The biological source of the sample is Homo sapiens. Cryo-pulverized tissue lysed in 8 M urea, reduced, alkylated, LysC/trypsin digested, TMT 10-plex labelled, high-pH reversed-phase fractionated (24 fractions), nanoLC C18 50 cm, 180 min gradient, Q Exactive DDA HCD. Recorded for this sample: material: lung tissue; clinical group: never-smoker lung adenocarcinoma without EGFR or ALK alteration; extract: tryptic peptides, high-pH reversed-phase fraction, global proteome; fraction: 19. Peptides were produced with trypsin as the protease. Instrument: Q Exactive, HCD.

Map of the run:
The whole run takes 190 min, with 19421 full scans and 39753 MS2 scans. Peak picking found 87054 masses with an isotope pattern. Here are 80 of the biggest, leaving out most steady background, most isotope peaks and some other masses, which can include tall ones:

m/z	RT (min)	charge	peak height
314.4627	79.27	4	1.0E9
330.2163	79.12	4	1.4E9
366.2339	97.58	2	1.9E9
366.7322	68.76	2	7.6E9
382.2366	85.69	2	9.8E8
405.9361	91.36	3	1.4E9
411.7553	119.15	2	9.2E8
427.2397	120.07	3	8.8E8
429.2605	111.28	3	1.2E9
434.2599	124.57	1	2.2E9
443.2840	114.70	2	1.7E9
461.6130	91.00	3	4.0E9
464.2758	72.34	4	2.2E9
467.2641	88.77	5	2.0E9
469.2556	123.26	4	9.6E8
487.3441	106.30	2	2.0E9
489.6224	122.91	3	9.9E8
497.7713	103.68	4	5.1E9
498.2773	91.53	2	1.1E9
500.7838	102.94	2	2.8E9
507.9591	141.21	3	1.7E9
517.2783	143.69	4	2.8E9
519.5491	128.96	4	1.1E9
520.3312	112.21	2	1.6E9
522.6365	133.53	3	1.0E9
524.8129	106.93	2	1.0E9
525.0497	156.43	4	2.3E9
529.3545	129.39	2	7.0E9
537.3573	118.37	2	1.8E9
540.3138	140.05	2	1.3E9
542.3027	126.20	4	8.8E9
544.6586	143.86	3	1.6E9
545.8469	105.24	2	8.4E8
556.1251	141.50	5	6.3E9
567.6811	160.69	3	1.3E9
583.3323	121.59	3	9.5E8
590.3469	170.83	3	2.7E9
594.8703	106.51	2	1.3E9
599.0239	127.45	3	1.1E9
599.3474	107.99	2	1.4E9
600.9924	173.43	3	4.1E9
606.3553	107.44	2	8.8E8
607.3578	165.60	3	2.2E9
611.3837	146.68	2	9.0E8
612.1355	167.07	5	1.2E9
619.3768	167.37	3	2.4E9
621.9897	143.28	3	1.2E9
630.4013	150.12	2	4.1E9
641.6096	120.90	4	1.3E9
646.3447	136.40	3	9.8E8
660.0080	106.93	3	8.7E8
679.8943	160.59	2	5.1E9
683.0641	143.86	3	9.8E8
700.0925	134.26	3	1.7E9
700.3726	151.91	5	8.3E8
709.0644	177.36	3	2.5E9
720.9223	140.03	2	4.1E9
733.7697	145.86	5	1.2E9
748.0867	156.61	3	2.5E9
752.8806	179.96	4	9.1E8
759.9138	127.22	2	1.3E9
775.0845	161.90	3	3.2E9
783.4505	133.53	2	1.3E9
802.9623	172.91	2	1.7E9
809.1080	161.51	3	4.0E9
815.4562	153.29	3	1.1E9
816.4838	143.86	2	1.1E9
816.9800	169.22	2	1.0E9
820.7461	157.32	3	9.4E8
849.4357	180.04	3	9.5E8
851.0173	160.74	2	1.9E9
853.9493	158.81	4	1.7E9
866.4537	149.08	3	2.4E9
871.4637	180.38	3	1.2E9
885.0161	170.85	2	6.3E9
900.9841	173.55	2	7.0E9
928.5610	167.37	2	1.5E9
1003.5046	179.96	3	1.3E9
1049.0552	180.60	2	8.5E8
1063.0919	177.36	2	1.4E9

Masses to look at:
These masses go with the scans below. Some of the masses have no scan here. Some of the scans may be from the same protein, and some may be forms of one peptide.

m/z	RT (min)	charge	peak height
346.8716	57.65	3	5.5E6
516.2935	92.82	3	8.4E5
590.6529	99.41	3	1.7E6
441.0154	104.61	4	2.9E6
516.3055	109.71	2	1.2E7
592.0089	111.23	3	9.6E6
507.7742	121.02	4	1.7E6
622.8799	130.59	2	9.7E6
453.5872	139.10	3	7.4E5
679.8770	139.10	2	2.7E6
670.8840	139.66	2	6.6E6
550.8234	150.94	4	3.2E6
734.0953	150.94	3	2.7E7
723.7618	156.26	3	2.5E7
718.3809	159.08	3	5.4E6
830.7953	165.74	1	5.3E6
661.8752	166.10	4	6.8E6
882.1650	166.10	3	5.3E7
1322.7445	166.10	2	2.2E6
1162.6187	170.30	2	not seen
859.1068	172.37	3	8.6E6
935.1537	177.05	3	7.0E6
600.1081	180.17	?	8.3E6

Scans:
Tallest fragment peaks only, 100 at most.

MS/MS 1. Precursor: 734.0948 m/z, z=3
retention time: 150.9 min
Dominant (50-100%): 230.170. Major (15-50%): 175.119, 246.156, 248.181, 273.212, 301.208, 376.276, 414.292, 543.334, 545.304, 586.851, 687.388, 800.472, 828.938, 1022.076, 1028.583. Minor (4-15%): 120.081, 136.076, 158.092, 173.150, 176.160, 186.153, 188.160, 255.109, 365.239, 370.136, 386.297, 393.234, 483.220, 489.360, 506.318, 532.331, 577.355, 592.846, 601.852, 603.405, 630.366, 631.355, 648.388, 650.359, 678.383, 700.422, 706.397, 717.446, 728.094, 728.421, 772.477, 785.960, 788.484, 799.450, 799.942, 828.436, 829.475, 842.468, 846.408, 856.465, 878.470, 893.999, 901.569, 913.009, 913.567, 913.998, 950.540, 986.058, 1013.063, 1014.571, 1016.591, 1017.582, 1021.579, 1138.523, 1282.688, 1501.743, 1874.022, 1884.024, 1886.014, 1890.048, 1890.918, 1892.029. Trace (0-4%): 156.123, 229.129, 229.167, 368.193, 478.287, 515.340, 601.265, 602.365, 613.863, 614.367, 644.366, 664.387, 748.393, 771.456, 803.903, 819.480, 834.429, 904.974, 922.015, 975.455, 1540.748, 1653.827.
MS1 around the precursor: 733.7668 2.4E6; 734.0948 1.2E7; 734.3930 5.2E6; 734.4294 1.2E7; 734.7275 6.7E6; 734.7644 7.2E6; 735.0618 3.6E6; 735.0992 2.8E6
Ion assignments:
mz,ion
376.276,y1 +K[TMT6plex]
489.360,y2 +L
603.405,y3 +N
717.446,y4 +N
788.484,y5 +A
901.569,y6 +L
1016.591,y7 +D
586.851,y8^2 +R
644.366,y9^2 +D
785.960,y12^2 +GIL
829.475,y13^2 +S
893.999,y14^2 +E
950.540,y15^2 +I
301.208,b1 +[TMT6plex]-A
414.292,b2 +I
543.334,b3 +E
630.366,b4 +S
687.388,b5 +G
800.472,b6 +I
1028.583,b8 +LD
592.846,b9^2 +R
650.359,b10^2 +D
856.465,b14^2
913.009,b15^2 +L
700.422,y4-NH3
771.456,y5-NH3
1282.688,b10-NH3
273.212,a1
386.297,a2
515.340,a3
772.477,a6
728.094,prec-H2O^3
728.421,prec-NH3^3
230.170,whole tag
Peptide call: [TMT6plex]-AIESGILDRDLANNLK[TMT6plex], 99%
Protein: Microtubule-actin cross-linking factor 1, isoforms 1/2/3/4/5 (MACF1, Q9UPN3)

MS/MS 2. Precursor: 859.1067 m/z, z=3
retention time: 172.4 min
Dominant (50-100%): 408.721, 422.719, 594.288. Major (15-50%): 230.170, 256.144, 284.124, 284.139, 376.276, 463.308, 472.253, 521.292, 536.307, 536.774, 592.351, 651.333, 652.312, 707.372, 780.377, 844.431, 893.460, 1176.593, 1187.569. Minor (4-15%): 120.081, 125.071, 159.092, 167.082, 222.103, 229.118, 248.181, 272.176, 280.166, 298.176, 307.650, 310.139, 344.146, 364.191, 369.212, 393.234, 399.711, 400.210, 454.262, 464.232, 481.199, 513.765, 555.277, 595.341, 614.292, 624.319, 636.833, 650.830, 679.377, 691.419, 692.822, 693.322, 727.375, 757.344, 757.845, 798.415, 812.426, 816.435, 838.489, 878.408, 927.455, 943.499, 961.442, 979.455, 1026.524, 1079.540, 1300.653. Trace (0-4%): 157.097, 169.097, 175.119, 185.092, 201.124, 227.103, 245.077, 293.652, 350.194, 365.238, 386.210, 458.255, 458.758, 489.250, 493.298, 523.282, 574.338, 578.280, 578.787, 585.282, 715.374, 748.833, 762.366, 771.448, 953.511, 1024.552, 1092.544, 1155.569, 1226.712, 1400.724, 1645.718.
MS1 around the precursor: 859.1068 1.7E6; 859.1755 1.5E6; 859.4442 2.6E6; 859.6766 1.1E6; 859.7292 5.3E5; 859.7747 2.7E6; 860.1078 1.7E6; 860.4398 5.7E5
Ion assignments:
mz,ion
376.276,y1 +K[TMT6plex]
536.307,y2 +C[Carbamidomethyl]
651.333,y3 +D
780.377,y4 +E
893.460,y5 +I
1079.540,y6 +W
1176.593,y7 +P
393.234,b1 +[TMT6plex]-Y
521.292,b2 +Q
707.372,b3 +W
844.431,b4 +H
422.719,b4^2
943.499,b5 +V
472.253,b5^2
536.774,b6^2 +E
1187.569,b7 +D
594.288,b7^2
1300.653,b8 +L
650.830,b8^2
762.366,y4-H2O
585.282,b7-H2O^2
365.238,a1
493.298,a2
679.377,a3
816.435,a4
201.124,int. VE-CO
229.118,int. VE
245.077,int. ED
256.144,int. PW-CO
284.139,int. PW
344.146,int. VED
159.092,W immonium
230.170,whole tag
Peptide call: [TMT6plex]-YQWHVEDLVPWIEDC[Carbamidomethyl]K[TMT6plex], 99%
Protein: Microtubule-actin cross-linking factor 1, isoforms 1/2/3/4/5 (MACF1, Q9UPN3)
Likely co-fragmented peptide: [TMT6plex]-DSGYPETLVNLIVLSQHLGK[TMT6plex]PPEVTNR (4+), giving y1 175.119, b3 489.250, b4 652.312, y6 715.374, y7 812.426, b6 878.408, b7 979.455, b8 1092.544, y9 1226.712

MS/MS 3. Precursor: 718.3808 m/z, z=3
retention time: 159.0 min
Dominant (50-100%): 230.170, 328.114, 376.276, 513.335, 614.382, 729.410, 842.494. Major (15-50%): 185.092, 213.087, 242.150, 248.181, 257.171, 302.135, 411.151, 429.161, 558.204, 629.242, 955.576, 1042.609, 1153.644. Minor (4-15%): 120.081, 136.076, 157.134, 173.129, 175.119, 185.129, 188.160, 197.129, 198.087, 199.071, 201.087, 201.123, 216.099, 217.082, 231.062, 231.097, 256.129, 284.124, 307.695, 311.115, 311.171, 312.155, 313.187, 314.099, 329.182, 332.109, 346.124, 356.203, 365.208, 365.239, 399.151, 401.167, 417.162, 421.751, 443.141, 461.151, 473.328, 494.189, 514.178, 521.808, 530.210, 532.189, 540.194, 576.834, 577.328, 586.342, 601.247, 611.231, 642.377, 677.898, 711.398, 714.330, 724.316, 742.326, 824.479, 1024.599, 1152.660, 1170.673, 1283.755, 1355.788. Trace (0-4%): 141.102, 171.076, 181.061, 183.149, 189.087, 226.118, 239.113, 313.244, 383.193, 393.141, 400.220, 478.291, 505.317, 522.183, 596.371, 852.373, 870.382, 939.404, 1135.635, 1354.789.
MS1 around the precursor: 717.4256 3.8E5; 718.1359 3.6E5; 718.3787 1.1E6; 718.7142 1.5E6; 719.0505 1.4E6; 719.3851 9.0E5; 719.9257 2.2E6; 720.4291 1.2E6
Ion assignments:
mz,ion
376.276,y1 +K[TMT6plex]
513.335,y2 +H
257.171,y2^2
614.382,y3 +T
307.695,y3^2
729.410,y4 +D
365.208,y4^2
842.494,y5 +I
421.751,y5^2
955.576,y6 +L
478.291,y6^2
1042.609,y7 +S
521.808,y7^2
1170.673,y8 +Q
1283.755,y9 +L
642.377,y9^2
1354.789,y10 +A
677.898,y10^2
242.150,b3 +GAL
870.382,b9
596.371,y3-H2O
711.398,y4-H2O
356.203,y4-H2O^2
824.479,y5-H2O
1024.599,y7-H2O
1152.660,y8-H2O
1153.644,y8-NH3
576.834,y8-H2O^2
577.328,y8-NH3^2
852.373,b9-H2O
157.134,int. AL-CO
173.129,int. SL-CO
185.092,int. PD-CO
185.129,int. AL
189.087,int. DT-CO
198.087,int. QS-H2O
199.071,int. DT-H2O
201.087,int. EA
201.123,int. SL
213.087,int. PD
216.099,int. QS
217.082,int. DT
231.062,int. DD
231.097,int. TE
239.113,int. TH
284.124,int. TEA-H2O
302.135,int. TEA
311.171,int. LQS-H2O
313.187,int. ALQ
314.099,int. DDT-H2O
328.114,int. PDD
329.182,int. LQS
332.109,int. DDT
346.124,int. DTE
400.220,int. ALQS
417.162,int. DTEA
429.161,int. PDDT
461.151,int. DDTE
558.204,int. PDDTE
629.242,int. PDDTEA
230.170,whole tag
1355.788,y10 M+1
Peptide call: GALPDDTEALQSLIDTHK[TMT6plex], 99%
Protein: Microtubule-actin cross-linking factor 1, isoforms 1/2/3/4/5 (MACF1, Q9UPN3)

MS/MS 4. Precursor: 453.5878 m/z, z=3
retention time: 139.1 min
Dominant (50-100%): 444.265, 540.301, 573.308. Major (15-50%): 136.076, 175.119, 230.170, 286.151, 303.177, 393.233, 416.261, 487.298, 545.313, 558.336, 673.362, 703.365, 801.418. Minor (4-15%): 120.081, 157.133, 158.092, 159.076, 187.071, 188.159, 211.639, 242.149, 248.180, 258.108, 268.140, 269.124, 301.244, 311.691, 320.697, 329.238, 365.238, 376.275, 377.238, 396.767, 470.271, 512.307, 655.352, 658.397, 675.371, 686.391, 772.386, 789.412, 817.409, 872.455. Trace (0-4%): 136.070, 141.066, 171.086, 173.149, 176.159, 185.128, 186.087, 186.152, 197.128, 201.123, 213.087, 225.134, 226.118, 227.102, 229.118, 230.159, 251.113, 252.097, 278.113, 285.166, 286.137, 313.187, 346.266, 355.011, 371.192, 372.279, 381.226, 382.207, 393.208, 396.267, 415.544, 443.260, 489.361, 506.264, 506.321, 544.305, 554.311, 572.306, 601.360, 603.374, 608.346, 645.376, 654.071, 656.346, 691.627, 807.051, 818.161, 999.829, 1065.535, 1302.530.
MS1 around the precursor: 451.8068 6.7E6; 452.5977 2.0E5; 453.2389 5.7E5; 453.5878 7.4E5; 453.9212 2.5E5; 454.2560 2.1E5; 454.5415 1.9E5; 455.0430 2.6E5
Ion assignments:
mz,ion
175.119,y1 +R
303.177,y2 +Q
416.261,y3 +I
487.298,y4 +A
558.336,y5 +A
673.362,y6 +D
329.238,b1 +[TMT6plex]-V
444.265,b2 +D
573.308,b3 +E
686.391,b4 +I
801.418,b5 +D
872.455,b6 +A
158.092,y1-NH3
285.166,y2-H2O
286.151,y2-NH3
470.271,y4-NH3
655.352,y6-H2O
301.244,a1
545.313,a3
658.397,a4
157.133,int. AI-CO
159.076,int. DA-CO
185.128,int. AI
187.071,int. DA
201.123,int. ID-CO
229.118,int. ID
242.149,int. IQ
258.108,int. DAA
313.187,int. AIQ
371.192,int. IDAA
230.170,whole tag
Peptide call: [TMT6plex]-VDEIDAAIQR, 99%
Protein: Microtubule-actin cross-linking factor 1, isoforms 1/2/3/4/5 (MACF1, Q9UPN3)

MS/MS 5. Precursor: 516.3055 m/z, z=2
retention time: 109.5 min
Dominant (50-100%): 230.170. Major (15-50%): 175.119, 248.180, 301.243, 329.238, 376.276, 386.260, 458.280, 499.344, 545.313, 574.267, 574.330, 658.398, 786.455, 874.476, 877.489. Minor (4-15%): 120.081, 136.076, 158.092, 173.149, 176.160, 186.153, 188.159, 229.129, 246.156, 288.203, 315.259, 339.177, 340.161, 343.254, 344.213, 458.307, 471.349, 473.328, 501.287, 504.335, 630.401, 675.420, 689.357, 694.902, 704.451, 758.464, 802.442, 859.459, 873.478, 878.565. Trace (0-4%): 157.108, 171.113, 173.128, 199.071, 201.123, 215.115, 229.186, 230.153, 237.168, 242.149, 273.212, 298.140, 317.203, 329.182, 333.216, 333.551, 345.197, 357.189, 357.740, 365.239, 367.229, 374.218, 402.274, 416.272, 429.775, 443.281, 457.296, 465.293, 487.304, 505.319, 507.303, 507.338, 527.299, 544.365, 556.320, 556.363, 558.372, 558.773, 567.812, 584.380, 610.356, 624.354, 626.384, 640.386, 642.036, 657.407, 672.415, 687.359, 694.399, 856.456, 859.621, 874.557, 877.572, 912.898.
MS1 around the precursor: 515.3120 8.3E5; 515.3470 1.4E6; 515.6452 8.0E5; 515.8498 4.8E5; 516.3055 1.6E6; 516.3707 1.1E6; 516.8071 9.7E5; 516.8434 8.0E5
Ion assignments:
mz,ion
175.119,y1 +R
246.156,y2 +A
374.218,y3 +Q
487.304,y4 +L
574.330,y5 +S
689.357,y6 +D
343.254,b1 +[TMT6plex]-I
458.280,b2 +D
545.313,b3 +S
658.398,b4 +L
786.455,b5 +Q
157.108,y1-H2O
158.092,y1-NH3
229.129,y2-NH3
357.189,y3-NH3
556.320,y5-H2O
527.299,b3-H2O
640.386,b4-H2O
315.259,a1
630.401,a4
758.464,a5
507.303,prec-H2O^2
329.182,int. SLQ
230.170,whole tag
Peptide call: [TMT6plex]-IDSLQAR, 99%
Protein: a variant or close relative of Microtubule-actin cross-linking factor 1, isoforms 1/2/3/4/5 (MACF1, Q9UPN3)

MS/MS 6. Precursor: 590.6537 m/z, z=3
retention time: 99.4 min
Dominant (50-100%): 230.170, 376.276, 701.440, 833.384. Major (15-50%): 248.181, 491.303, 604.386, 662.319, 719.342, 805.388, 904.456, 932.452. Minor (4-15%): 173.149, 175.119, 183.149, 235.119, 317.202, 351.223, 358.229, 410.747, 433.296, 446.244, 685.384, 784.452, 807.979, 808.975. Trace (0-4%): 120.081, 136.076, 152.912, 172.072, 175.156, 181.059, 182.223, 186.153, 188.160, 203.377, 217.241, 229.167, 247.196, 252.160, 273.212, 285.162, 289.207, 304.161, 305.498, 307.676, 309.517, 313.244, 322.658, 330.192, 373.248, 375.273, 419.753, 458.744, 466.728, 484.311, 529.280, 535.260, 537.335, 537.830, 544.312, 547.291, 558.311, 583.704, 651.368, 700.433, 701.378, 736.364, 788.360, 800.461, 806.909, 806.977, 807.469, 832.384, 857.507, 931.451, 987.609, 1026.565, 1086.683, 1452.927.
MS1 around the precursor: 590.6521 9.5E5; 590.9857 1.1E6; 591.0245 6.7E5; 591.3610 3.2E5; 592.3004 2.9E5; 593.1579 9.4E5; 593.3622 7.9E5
Ion assignments:
mz,ion
376.276,y1 +K[TMT6plex]
491.303,y2 +D
604.386,y3 +L
701.440,y4 +P
351.223,y4^2
419.753,y5^2 +H
317.202,b1 +[TMT6plex]-S
446.244,b2 +E
547.291,b3 +T
662.319,b4 +D
719.342,b5 +G
833.384,b6 +N
932.452,b7 +V
535.260,b8^2 +H
410.747,y5-H2O^2
529.280,b3-H2O
289.207,a1
805.388,a6
904.456,a7
172.072,int. GN
235.119,int. HP
230.170,whole tag
Peptide call: [TMT6plex]-SETDGNVHPLDK[TMT6plex], 99%
Protein: Microtubule-actin cross-linking factor 1, isoforms 1/2/3/4/5 (MACF1, Q9UPN3)

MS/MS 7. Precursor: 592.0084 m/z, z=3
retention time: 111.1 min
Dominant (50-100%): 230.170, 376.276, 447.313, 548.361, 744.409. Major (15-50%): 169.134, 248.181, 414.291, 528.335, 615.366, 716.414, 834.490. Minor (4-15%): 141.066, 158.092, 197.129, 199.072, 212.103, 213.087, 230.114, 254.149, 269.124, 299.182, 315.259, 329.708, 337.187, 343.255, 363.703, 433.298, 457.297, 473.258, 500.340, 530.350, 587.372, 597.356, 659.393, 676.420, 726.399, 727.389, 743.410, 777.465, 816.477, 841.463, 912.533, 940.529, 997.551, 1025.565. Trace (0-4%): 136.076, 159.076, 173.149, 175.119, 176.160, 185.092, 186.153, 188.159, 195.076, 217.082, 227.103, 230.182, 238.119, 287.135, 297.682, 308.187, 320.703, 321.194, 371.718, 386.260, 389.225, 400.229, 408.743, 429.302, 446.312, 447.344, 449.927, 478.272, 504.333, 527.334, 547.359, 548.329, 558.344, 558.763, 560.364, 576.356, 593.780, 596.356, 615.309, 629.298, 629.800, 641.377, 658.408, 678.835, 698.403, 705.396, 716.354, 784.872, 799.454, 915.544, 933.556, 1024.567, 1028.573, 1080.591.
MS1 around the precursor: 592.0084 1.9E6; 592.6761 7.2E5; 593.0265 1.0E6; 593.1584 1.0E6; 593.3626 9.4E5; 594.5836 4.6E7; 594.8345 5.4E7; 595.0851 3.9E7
Ion assignments:
mz,ion
376.276,y1 +K[TMT6plex]
447.313,y2 +A
548.361,y3 +T
676.420,y4 +Q
777.465,y5 +T
834.490,y6 +G
933.556,y7 +V
343.255,b1 +[TMT6plex]-L
414.291,b2 +A
528.335,b3 +N
615.366,b4 +S
744.409,b5 +E
841.463,b6 +P
940.529,b7 +V
997.551,b8 +G
429.302,y2-H2O
530.350,y3-H2O
658.408,y4-H2O
659.393,y4-NH3
329.708,y4-H2O^2
816.477,y6-H2O
408.743,y6-H2O^2
915.544,y7-H2O
597.356,b4-H2O
726.399,b5-H2O
727.389,b5-NH3
1080.591,b9-H2O
315.259,a1
500.340,a3
587.372,a4
716.414,a5
912.533,a7
141.066,int. GT-H2O
159.076,int. GT
169.134,int. PV-CO
197.129,int. PV
199.072,int. SE-H2O
212.103,int. TQ-H2O
217.082,int. SE
227.103,int. EP
230.114,int. TQ
254.149,int. PVG
269.124,int. GTQ-H2O
287.135,int. GTQ
230.170,whole tag
Peptide call: [TMT6plex]-LANSEPVGTQTAK[TMT6plex], 99%
Protein: Microtubule-actin cross-linking factor 1, isoforms 1/2/3/4/5 (MACF1, Q9UPN3)

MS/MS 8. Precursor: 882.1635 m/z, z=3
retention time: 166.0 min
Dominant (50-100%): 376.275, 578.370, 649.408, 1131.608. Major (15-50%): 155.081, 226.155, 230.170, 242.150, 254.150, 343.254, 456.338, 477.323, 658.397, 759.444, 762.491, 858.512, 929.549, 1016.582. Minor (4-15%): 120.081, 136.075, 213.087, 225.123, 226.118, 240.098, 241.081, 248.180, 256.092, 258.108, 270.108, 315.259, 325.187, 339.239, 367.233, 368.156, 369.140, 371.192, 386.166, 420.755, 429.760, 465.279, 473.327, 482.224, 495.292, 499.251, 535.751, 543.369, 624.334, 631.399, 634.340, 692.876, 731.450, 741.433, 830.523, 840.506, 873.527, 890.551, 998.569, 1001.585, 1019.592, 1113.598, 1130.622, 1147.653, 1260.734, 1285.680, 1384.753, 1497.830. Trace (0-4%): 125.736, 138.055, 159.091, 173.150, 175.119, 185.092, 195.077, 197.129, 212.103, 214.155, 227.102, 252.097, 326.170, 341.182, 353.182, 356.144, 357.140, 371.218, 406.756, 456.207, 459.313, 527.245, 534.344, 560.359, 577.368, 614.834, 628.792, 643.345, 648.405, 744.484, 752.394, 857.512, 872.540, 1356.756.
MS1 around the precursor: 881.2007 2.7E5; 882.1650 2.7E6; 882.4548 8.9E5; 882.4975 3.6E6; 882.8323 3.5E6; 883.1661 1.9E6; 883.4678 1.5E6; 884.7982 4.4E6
Ion assignments:
mz,ion
376.275,y1 +K[TMT6plex]
477.323,y2 +T
578.370,y3 +T
649.408,y4 +A
762.491,y5 +L
890.551,y6 +Q
1019.592,y7 +E
1147.653,y8 +Q
1260.734,y9 +L
343.254,b1 +[TMT6plex]-L
456.338,b2 +L
543.369,b3 +S
658.397,b4 +D
759.444,b5 +T
858.512,b6 +V
929.549,b7 +A
1016.582,b8 +S
1131.608,b9 +D
1285.680,b11 +PG
1384.753,b12 +V
1497.830,b13 +L
459.313,y2-H2O
560.359,y3-H2O
631.399,y4-H2O
744.484,y5-H2O
872.540,y6-H2O
873.527,y6-NH3
1001.585,y7-H2O
1130.622,y8-NH3
741.433,b5-H2O
840.506,b6-H2O
998.569,b8-H2O
1113.598,b9-H2O
315.259,a1
731.450,a5
830.523,a6
1356.756,a12
155.081,int. PG
185.092,int. DP-CO
213.087,int. DP
214.155,int. LQ-CO
240.098,int. QE-H2O
242.150,int. LQ
254.150,int. PGV
258.108,int. QE
270.108,int. DPG
353.182,int. LQE-H2O
357.140,int. SDPG
367.233,int. PGVL
368.156,int. QEQ-H2O
371.192,int. LQE
386.166,int. QEQ
495.292,int. PGVLQ
499.251,int. LQEQ
624.334,int. PGVLQE
230.170,whole tag
Peptide call: [TMT6plex]-LLSDTVASDPGVLQEQLATTK[TMT6plex], 99%
Protein: Microtubule-actin cross-linking factor 1, isoforms 1/2/3/4/5 (MACF1, Q9UPN3)

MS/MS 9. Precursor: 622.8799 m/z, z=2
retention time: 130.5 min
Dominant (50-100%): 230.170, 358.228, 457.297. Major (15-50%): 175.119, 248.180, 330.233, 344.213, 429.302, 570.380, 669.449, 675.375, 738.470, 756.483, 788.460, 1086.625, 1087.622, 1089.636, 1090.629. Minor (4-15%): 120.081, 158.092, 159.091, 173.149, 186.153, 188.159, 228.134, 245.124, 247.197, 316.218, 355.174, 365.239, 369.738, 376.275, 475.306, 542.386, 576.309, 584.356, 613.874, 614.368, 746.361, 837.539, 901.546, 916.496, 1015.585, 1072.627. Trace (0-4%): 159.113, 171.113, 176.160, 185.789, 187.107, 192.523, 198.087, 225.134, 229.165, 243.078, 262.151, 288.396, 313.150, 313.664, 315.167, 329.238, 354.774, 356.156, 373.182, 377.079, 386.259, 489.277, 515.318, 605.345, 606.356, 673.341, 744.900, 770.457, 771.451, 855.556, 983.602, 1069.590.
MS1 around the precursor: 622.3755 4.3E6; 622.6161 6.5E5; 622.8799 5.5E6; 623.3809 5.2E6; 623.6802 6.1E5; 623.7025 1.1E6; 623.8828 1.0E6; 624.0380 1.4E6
Ion assignments:
mz,ion
175.119,y1 +R
262.151,y2 +S
489.277,y4 +VQ
576.309,y5 +S
675.375,y6 +V
788.460,y7 +L
901.546,y8 +L
344.213,b1 +[TMT6plex]-N
457.297,b2 +L
570.380,b3 +L
669.449,b4 +V
756.483,b5 +S
855.556,b6 +V
983.602,b7 +Q
158.092,y1-NH3
245.124,y2-NH3
373.182,y3-NH3
770.457,y7-H2O
738.470,b5-H2O
837.539,b6-H2O
316.218,a1
429.302,a2
542.386,a3
613.874,prec-H2O^2
614.368,prec-NH3^2
159.113,int. VS-CO
187.107,int. VS
228.134,int. VQ
315.167,int. SVQ
230.170,whole tag
Peptide call: [TMT6plex]-NLLVSVQSR, 99%
Protein: Microtubule-actin cross-linking factor 1, isoforms 1/2/3/4/5 (MACF1, Q9UPN3)

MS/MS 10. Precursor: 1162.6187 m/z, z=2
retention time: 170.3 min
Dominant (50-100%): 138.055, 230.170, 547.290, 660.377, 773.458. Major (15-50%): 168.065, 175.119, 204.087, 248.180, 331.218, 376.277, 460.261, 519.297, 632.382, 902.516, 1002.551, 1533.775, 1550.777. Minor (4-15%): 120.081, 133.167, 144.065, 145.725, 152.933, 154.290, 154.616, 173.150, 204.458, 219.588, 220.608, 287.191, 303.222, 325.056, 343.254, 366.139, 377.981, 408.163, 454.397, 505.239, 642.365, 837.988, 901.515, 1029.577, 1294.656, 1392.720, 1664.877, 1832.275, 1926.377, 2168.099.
Ion assignments:
mz,ion
175.119,y1 +R
505.239,y4 +NSE
1002.551,y9
1294.656,y11 +YE
1550.777,y13 +QQ
331.218,b1 +[TMT6plex]-T
460.261,b2 +E
547.290,b3 +S
660.377,b4 +L
773.458,b5 +I
901.515,b6 +Q
1029.577,b7 +Q
1392.720,b10 +YEA
1533.775,y13-NH3
642.365,b4-H2O
303.222,a1
519.297,a3
632.382,a4
230.170,whole tag
902.516,b6 M+1
Peptide call: [TMT6plex]-TESLIQQYEAISLLNSER with an M+1 precursor, 99%
Protein: Microtubule-actin cross-linking factor 1, isoforms 1/2/3/4/5 (MACF1, Q9UPN3)

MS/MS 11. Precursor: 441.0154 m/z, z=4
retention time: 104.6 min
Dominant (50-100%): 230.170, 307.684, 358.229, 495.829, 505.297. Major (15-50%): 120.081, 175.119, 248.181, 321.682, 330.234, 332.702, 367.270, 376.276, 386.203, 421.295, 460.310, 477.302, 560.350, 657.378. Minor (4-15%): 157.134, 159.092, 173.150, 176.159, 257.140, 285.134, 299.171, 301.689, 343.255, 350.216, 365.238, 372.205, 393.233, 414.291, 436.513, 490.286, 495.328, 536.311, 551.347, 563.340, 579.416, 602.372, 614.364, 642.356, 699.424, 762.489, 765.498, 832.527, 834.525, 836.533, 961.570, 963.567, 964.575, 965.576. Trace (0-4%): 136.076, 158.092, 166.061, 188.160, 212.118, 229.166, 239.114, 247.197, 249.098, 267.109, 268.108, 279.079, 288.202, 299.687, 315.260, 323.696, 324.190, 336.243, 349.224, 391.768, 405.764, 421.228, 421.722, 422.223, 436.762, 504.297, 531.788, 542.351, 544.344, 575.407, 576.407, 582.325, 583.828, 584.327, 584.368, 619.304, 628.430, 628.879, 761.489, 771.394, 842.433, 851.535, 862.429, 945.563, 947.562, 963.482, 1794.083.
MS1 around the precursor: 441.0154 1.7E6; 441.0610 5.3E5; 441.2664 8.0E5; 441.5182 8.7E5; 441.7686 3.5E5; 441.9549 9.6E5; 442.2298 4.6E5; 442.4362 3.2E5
Ion assignments:
mz,ion
376.276,y1 +K[TMT6plex]
367.270,y2^2 +K[TMT6plex]
460.310,y3^2 +W
495.829,y4^2 +A
560.350,y5^2 +E
628.879,y6^2 +H
358.229,b1 +[TMT6plex]-Q
505.297,b2 +F
642.356,b3 +H
321.682,b3^2
771.394,b4 +E
386.203,b4^2
842.433,b5 +A
421.722,b5^2
551.347,y5-H2O^2
330.234,a1
477.302,a2
614.364,a3
436.513,prec-H2O^4
436.762,prec-NH3^4
239.114,int. HE-CO
249.098,int. HE-H2O
257.140,int. FH-CO
267.109,int. HE
285.134,int. FH
544.344,int. WK[TMT6plex]
120.081,F immonium
159.092,W immonium
230.170,whole tag
Peptide call: [TMT6plex]-QFHEAWK[TMT6plex]K[TMT6plex], 99%
Protein: Microtubule-actin cross-linking factor 1, isoforms 1/2/3/4/5 (MACF1, Q9UPN3)

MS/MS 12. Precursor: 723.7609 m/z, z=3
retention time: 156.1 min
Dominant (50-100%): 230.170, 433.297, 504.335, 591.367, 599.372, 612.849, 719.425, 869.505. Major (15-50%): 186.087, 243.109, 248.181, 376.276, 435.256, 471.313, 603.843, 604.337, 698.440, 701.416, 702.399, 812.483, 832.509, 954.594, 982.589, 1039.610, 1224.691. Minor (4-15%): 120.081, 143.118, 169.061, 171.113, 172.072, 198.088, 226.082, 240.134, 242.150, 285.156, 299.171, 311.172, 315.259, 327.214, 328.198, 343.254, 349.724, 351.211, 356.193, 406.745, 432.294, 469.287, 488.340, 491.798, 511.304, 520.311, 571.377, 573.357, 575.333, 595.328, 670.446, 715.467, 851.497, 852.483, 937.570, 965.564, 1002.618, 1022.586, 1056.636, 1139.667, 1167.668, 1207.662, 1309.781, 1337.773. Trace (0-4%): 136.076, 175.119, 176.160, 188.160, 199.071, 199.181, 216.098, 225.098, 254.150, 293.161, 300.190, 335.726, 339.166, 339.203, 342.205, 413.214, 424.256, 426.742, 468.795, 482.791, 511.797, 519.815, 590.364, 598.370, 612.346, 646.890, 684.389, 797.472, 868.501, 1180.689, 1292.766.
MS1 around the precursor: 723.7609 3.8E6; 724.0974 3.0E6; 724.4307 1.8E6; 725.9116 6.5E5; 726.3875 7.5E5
Ion assignments:
mz,ion
376.276,y1 +K[TMT6plex]
433.297,y2 +G
504.335,y3 +A
591.367,y4 +S
719.425,y5 +Q
832.509,y6 +I
1002.618,y8 +GL
343.254,b1 +[TMT6plex]-L
471.313,b2 +Q
599.372,b3 +Q
698.440,b4 +V
812.483,b5 +N
869.505,b6 +G
982.589,b7 +L
1039.610,b8 +G
1167.668,b9 +Q
1224.691,b10 +G
1337.773,b11 +L
573.357,y4-H2O
701.416,y5-H2O
702.399,y5-NH3
351.211,y5-H2O^2
851.497,b6-H2O
852.483,b6-NH3
965.564,b7-NH3
1022.586,b8-NH3
1207.662,b10-NH3
315.259,a1
571.377,a3
670.446,a4
954.594,a7
1139.667,a9
1309.781,a11
143.118,int. GL-CO
171.113,int. GL
172.072,int. NG
186.087,int. GQ
198.088,int. QS-H2O
216.098,int. QS
242.150,int. IQ
243.109,int. GQG
285.156,int. NGL
299.171,int. LGQ
356.193,int. QQV
230.170,whole tag
Peptide call: [TMT6plex]-LQQVNGLGQGLIQSAGK[TMT6plex], 99%
Protein: Microtubule-actin cross-linking factor 1, isoforms 1/2/3/4/5 (MACF1, Q9UPN3)

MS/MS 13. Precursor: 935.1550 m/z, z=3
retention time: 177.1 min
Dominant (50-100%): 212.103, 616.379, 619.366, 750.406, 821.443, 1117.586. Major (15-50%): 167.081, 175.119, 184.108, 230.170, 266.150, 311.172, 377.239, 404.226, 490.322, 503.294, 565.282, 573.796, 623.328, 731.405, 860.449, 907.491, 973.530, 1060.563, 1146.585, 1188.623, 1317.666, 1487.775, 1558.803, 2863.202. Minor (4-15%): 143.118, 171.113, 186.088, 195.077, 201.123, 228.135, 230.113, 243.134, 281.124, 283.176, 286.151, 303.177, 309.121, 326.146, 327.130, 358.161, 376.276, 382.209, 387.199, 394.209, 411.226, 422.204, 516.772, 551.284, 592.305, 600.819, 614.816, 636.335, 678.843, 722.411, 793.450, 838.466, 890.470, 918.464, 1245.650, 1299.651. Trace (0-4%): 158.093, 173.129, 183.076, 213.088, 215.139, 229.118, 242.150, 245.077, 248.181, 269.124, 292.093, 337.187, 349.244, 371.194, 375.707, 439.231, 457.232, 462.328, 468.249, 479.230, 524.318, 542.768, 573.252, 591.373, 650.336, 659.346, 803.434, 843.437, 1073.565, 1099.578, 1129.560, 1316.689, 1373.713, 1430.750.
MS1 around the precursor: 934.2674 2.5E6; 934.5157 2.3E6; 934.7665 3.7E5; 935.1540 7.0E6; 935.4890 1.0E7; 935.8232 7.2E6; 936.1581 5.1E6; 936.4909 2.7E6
Ion assignments:
mz,ion
175.119,y1 +R
303.177,y2 +Q
404.226,y3 +T
503.294,y4 +V
616.379,y5 +I
731.405,y6 +D
860.449,y7 +E
973.530,y8 +I
1060.563,y9 +S
1117.586,y10 +G
1188.623,y11 +A
1317.666,y12 +E
1430.750,y13 +L
1487.775,y14 +G
1558.803,y15 +A
377.239,b1 +[TMT6plex]-F
490.322,b2 +L
619.366,b3 +E
750.406,b4 +M
821.443,b5 +A
1146.585,b8 +NPN
1245.650,b9 +V
1316.689,b10 +A
1373.713,b11 +G
158.093,y1-NH3
286.151,y2-NH3
387.199,y3-NH3
1099.578,y10-H2O
650.336,y12-H2O^2
803.434,b5-H2O
918.464,b6-NH3
1129.560,b8-NH3
1299.651,b10-NH3
349.244,a1
462.328,a2
591.373,a3
722.411,a4
793.450,a5
143.118,int. VA-CO
171.113,int. VA
173.129,int. SI-CO
184.108,int. NP-CO
186.088,int. AN
201.123,int. SI
212.103,int. NP
215.139,int. LE-CO
228.135,int. VAG
229.118,int. DI
230.113,int. TQ
242.150,int. AGL
243.134,int. LE
245.077,int. ED
311.172,int. PNV
326.146,int. NPN
358.161,int. IED
371.194,int. AGLE
382.209,int. PNVA
439.231,int. PNVAG
457.232,int. EDIV
230.170,whole tag
Peptide call: [TMT6plex]-FLEMANPNVAGLEAGSIEDIVTQR, 99%
Protein: Microtubule-actin cross-linking factor 1, isoforms 1/2/3/4/5 (MACF1, Q9UPN3)

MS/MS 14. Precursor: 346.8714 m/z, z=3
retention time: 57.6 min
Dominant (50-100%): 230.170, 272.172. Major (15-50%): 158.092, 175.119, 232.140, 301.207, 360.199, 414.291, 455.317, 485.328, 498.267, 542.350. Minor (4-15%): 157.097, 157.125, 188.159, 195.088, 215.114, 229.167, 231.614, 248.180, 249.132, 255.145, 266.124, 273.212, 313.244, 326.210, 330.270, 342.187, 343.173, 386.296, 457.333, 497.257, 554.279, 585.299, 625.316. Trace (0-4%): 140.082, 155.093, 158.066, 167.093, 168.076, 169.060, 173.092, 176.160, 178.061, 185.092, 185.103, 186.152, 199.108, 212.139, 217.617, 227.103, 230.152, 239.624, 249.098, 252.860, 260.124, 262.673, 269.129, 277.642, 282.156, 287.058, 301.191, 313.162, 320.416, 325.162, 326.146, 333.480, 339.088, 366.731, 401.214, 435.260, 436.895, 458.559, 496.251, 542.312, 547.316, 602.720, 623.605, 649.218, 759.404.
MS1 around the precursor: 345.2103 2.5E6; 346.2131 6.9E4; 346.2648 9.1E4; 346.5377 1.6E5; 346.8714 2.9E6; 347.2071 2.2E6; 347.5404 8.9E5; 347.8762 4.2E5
Ion assignments:
mz,ion
175.119,y1 +R
232.140,y2 +G
360.199,y3 +Q
497.257,y4 +H
249.132,y4^2
554.279,y5 +G
277.642,y5^2
625.316,y6 +A
313.162,y6^2
301.207,b1 +[TMT6plex]-A
414.291,b2 +L
485.328,b3 +A
542.350,b4 +G
158.092,y1-NH3
215.114,y2-NH3
342.187,y3-H2O
343.173,y3-NH3
269.129,y5-NH3^2
273.212,a1
386.296,a2
457.333,a3
167.093,int. GH-CO
195.088,int. GH
266.124,int. HQ
230.170,whole tag
Peptide call: [TMT6plex]-ALAGHQGR, 99%
Protein: Microtubule-actin cross-linking factor 1, isoforms 1/2/3/4/5 (MACF1, Q9UPN3)

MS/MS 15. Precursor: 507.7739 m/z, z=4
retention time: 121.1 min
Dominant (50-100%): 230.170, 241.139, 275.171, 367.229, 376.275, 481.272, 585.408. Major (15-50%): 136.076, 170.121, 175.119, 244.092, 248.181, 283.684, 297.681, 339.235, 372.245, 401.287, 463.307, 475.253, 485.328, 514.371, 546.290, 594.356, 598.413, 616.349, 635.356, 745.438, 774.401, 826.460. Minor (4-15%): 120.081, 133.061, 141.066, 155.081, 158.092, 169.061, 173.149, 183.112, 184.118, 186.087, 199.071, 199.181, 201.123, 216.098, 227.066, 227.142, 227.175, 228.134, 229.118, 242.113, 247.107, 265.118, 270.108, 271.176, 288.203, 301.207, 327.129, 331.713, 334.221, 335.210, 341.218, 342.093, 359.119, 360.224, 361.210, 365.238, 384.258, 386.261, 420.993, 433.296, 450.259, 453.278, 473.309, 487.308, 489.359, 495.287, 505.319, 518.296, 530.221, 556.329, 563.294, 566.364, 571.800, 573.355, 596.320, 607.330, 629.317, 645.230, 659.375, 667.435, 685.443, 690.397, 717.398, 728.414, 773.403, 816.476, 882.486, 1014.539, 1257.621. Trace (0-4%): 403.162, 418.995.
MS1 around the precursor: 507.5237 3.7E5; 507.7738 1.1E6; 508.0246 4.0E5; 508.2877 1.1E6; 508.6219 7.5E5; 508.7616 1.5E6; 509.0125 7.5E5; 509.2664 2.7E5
Ion assignments:
mz,ion
175.119,y1 +R
288.203,y2 +I
401.287,y3 +L
514.371,y4 +I
585.408,y5 +A
745.438,y6 +C[Carbamidomethyl]
816.476,y7 +A
774.401,y13^2
367.229,b1 +[TMT6plex]-H
184.118,b1^2
481.272,b2 +N
241.139,b2^2
594.356,b3 +L
297.681,b3^2
158.092,y1-NH3
271.176,y2-NH3
384.258,y3-NH3
728.414,y6-NH3
1014.539,y9-CH4SO
1257.621,y11-CH4SO
339.235,a1
453.278,a2
566.364,a3
341.218,int. NLI
359.119,int. DQD
230.170,whole tag
Peptide call: [TMT6plex]-HNLIDQDM[Oxidation]AC[Carbamidomethyl]AILIR, 90%
Protein: Microtubule-actin cross-linking factor 1, isoforms 1/2/3/4/5 (MACF1, Q9UPN3)

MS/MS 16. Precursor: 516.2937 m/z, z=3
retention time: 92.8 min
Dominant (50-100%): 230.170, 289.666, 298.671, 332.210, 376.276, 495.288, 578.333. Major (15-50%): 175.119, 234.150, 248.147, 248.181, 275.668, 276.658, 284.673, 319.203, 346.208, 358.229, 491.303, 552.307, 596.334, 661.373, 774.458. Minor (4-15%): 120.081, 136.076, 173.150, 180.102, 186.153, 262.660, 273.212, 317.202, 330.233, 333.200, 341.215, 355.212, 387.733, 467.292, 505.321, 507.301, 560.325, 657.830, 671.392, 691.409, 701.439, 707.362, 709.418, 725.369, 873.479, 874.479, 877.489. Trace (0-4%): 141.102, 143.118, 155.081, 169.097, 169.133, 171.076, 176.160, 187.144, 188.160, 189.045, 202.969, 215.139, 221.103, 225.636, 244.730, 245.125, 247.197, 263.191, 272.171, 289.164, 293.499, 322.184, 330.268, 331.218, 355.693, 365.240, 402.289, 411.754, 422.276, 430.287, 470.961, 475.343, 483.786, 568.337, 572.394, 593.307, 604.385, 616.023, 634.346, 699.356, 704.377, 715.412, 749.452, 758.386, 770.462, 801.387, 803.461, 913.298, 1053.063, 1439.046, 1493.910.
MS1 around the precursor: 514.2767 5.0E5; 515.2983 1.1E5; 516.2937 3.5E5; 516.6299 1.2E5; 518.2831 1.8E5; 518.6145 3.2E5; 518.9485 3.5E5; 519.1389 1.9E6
Ion assignments:
mz,ion
376.276,y1 +K[TMT6plex]
491.303,y2 +D
578.333,y3 +S
725.369,y4 +M[Oxidation]
358.229,b1 +[TMT6plex]-Q
495.288,b2 +H
248.147,b2^2
596.334,b3 +T
298.671,b3^2
709.418,b4 +I
355.212,b4^2
411.754,b5^2 +L
560.325,y3-H2O
661.373,y4-CH4SO
707.362,y4-H2O
774.458,y5-CH4SO
691.409,b4-H2O
346.208,b4-H2O^2
330.233,a1
467.292,a2
568.337,a3
187.144,int. TI-CO
215.139,int. TI
230.170,whole tag
Peptide call: [TMT6plex]-QHTILM[Oxidation]SDK[TMT6plex], 99%
Protein: Microtubule-actin cross-linking factor 1, isoforms 1/2/3/4/5 (MACF1, Q9UPN3)

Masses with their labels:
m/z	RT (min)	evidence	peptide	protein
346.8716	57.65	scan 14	[TMT6plex]-ALAGHQGR	MACF1
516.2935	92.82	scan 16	[TMT6plex]-QHTILM[Oxidation]SDK[TMT6plex]	MACF1
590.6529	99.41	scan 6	[TMT6plex]-SETDGNVHPLDK[TMT6plex]	MACF1
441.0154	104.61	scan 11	[TMT6plex]-QFHEAWK[TMT6plex]K[TMT6plex]	MACF1
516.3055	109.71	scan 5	[TMT6plex]-IDSLQAR	a variant or close relative of MACF1
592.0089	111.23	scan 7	[TMT6plex]-LANSEPVGTQTAK[TMT6plex]	MACF1
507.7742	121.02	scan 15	[TMT6plex]-HNLIDQDM[Oxidation]AC[Carbamidomethyl]AILIR	MACF1
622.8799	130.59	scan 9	[TMT6plex]-NLLVSVQSR	MACF1
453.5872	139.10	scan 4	[TMT6plex]-VDEIDAAIQR	MACF1
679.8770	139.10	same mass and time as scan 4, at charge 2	[TMT6plex]-VDEIDAAIQR	MACF1
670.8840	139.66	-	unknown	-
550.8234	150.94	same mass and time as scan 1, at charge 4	[TMT6plex]-AIESGILDRDLANNLK[TMT6plex]	MACF1
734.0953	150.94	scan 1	[TMT6plex]-AIESGILDRDLANNLK[TMT6plex]	MACF1
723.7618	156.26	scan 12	[TMT6plex]-LQQVNGLGQGLIQSAGK[TMT6plex]	MACF1
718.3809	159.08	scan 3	GALPDDTEALQSLIDTHK[TMT6plex]	MACF1
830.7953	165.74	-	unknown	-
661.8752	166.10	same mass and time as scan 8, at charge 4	[TMT6plex]-LLSDTVASDPGVLQEQLATTK[TMT6plex]	MACF1
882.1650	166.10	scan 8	[TMT6plex]-LLSDTVASDPGVLQEQLATTK[TMT6plex]	MACF1
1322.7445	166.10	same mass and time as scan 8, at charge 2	[TMT6plex]-LLSDTVASDPGVLQEQLATTK[TMT6plex]	MACF1
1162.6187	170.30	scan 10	[TMT6plex]-TESLIQQYEAISLLNSER with an M+1 precursor	MACF1
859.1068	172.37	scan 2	[TMT6plex]-YQWHVEDLVPWIEDC[Carbamidomethyl]K[TMT6plex]	MACF1
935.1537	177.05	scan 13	[TMT6plex]-FLEMANPNVAGLEAGSIEDIVTQR	MACF1
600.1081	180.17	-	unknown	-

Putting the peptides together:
- Scans 1, 2, 3, 4, 5, 6, 7, 8, 9, 10, 11, 12, 13, 14, 15 and 16: 16 peptides of Microtubule-actin cross-linking factor 1, isoforms 1/2/3/4/5 (MACF1, Q9UPN3) or of its close relatives.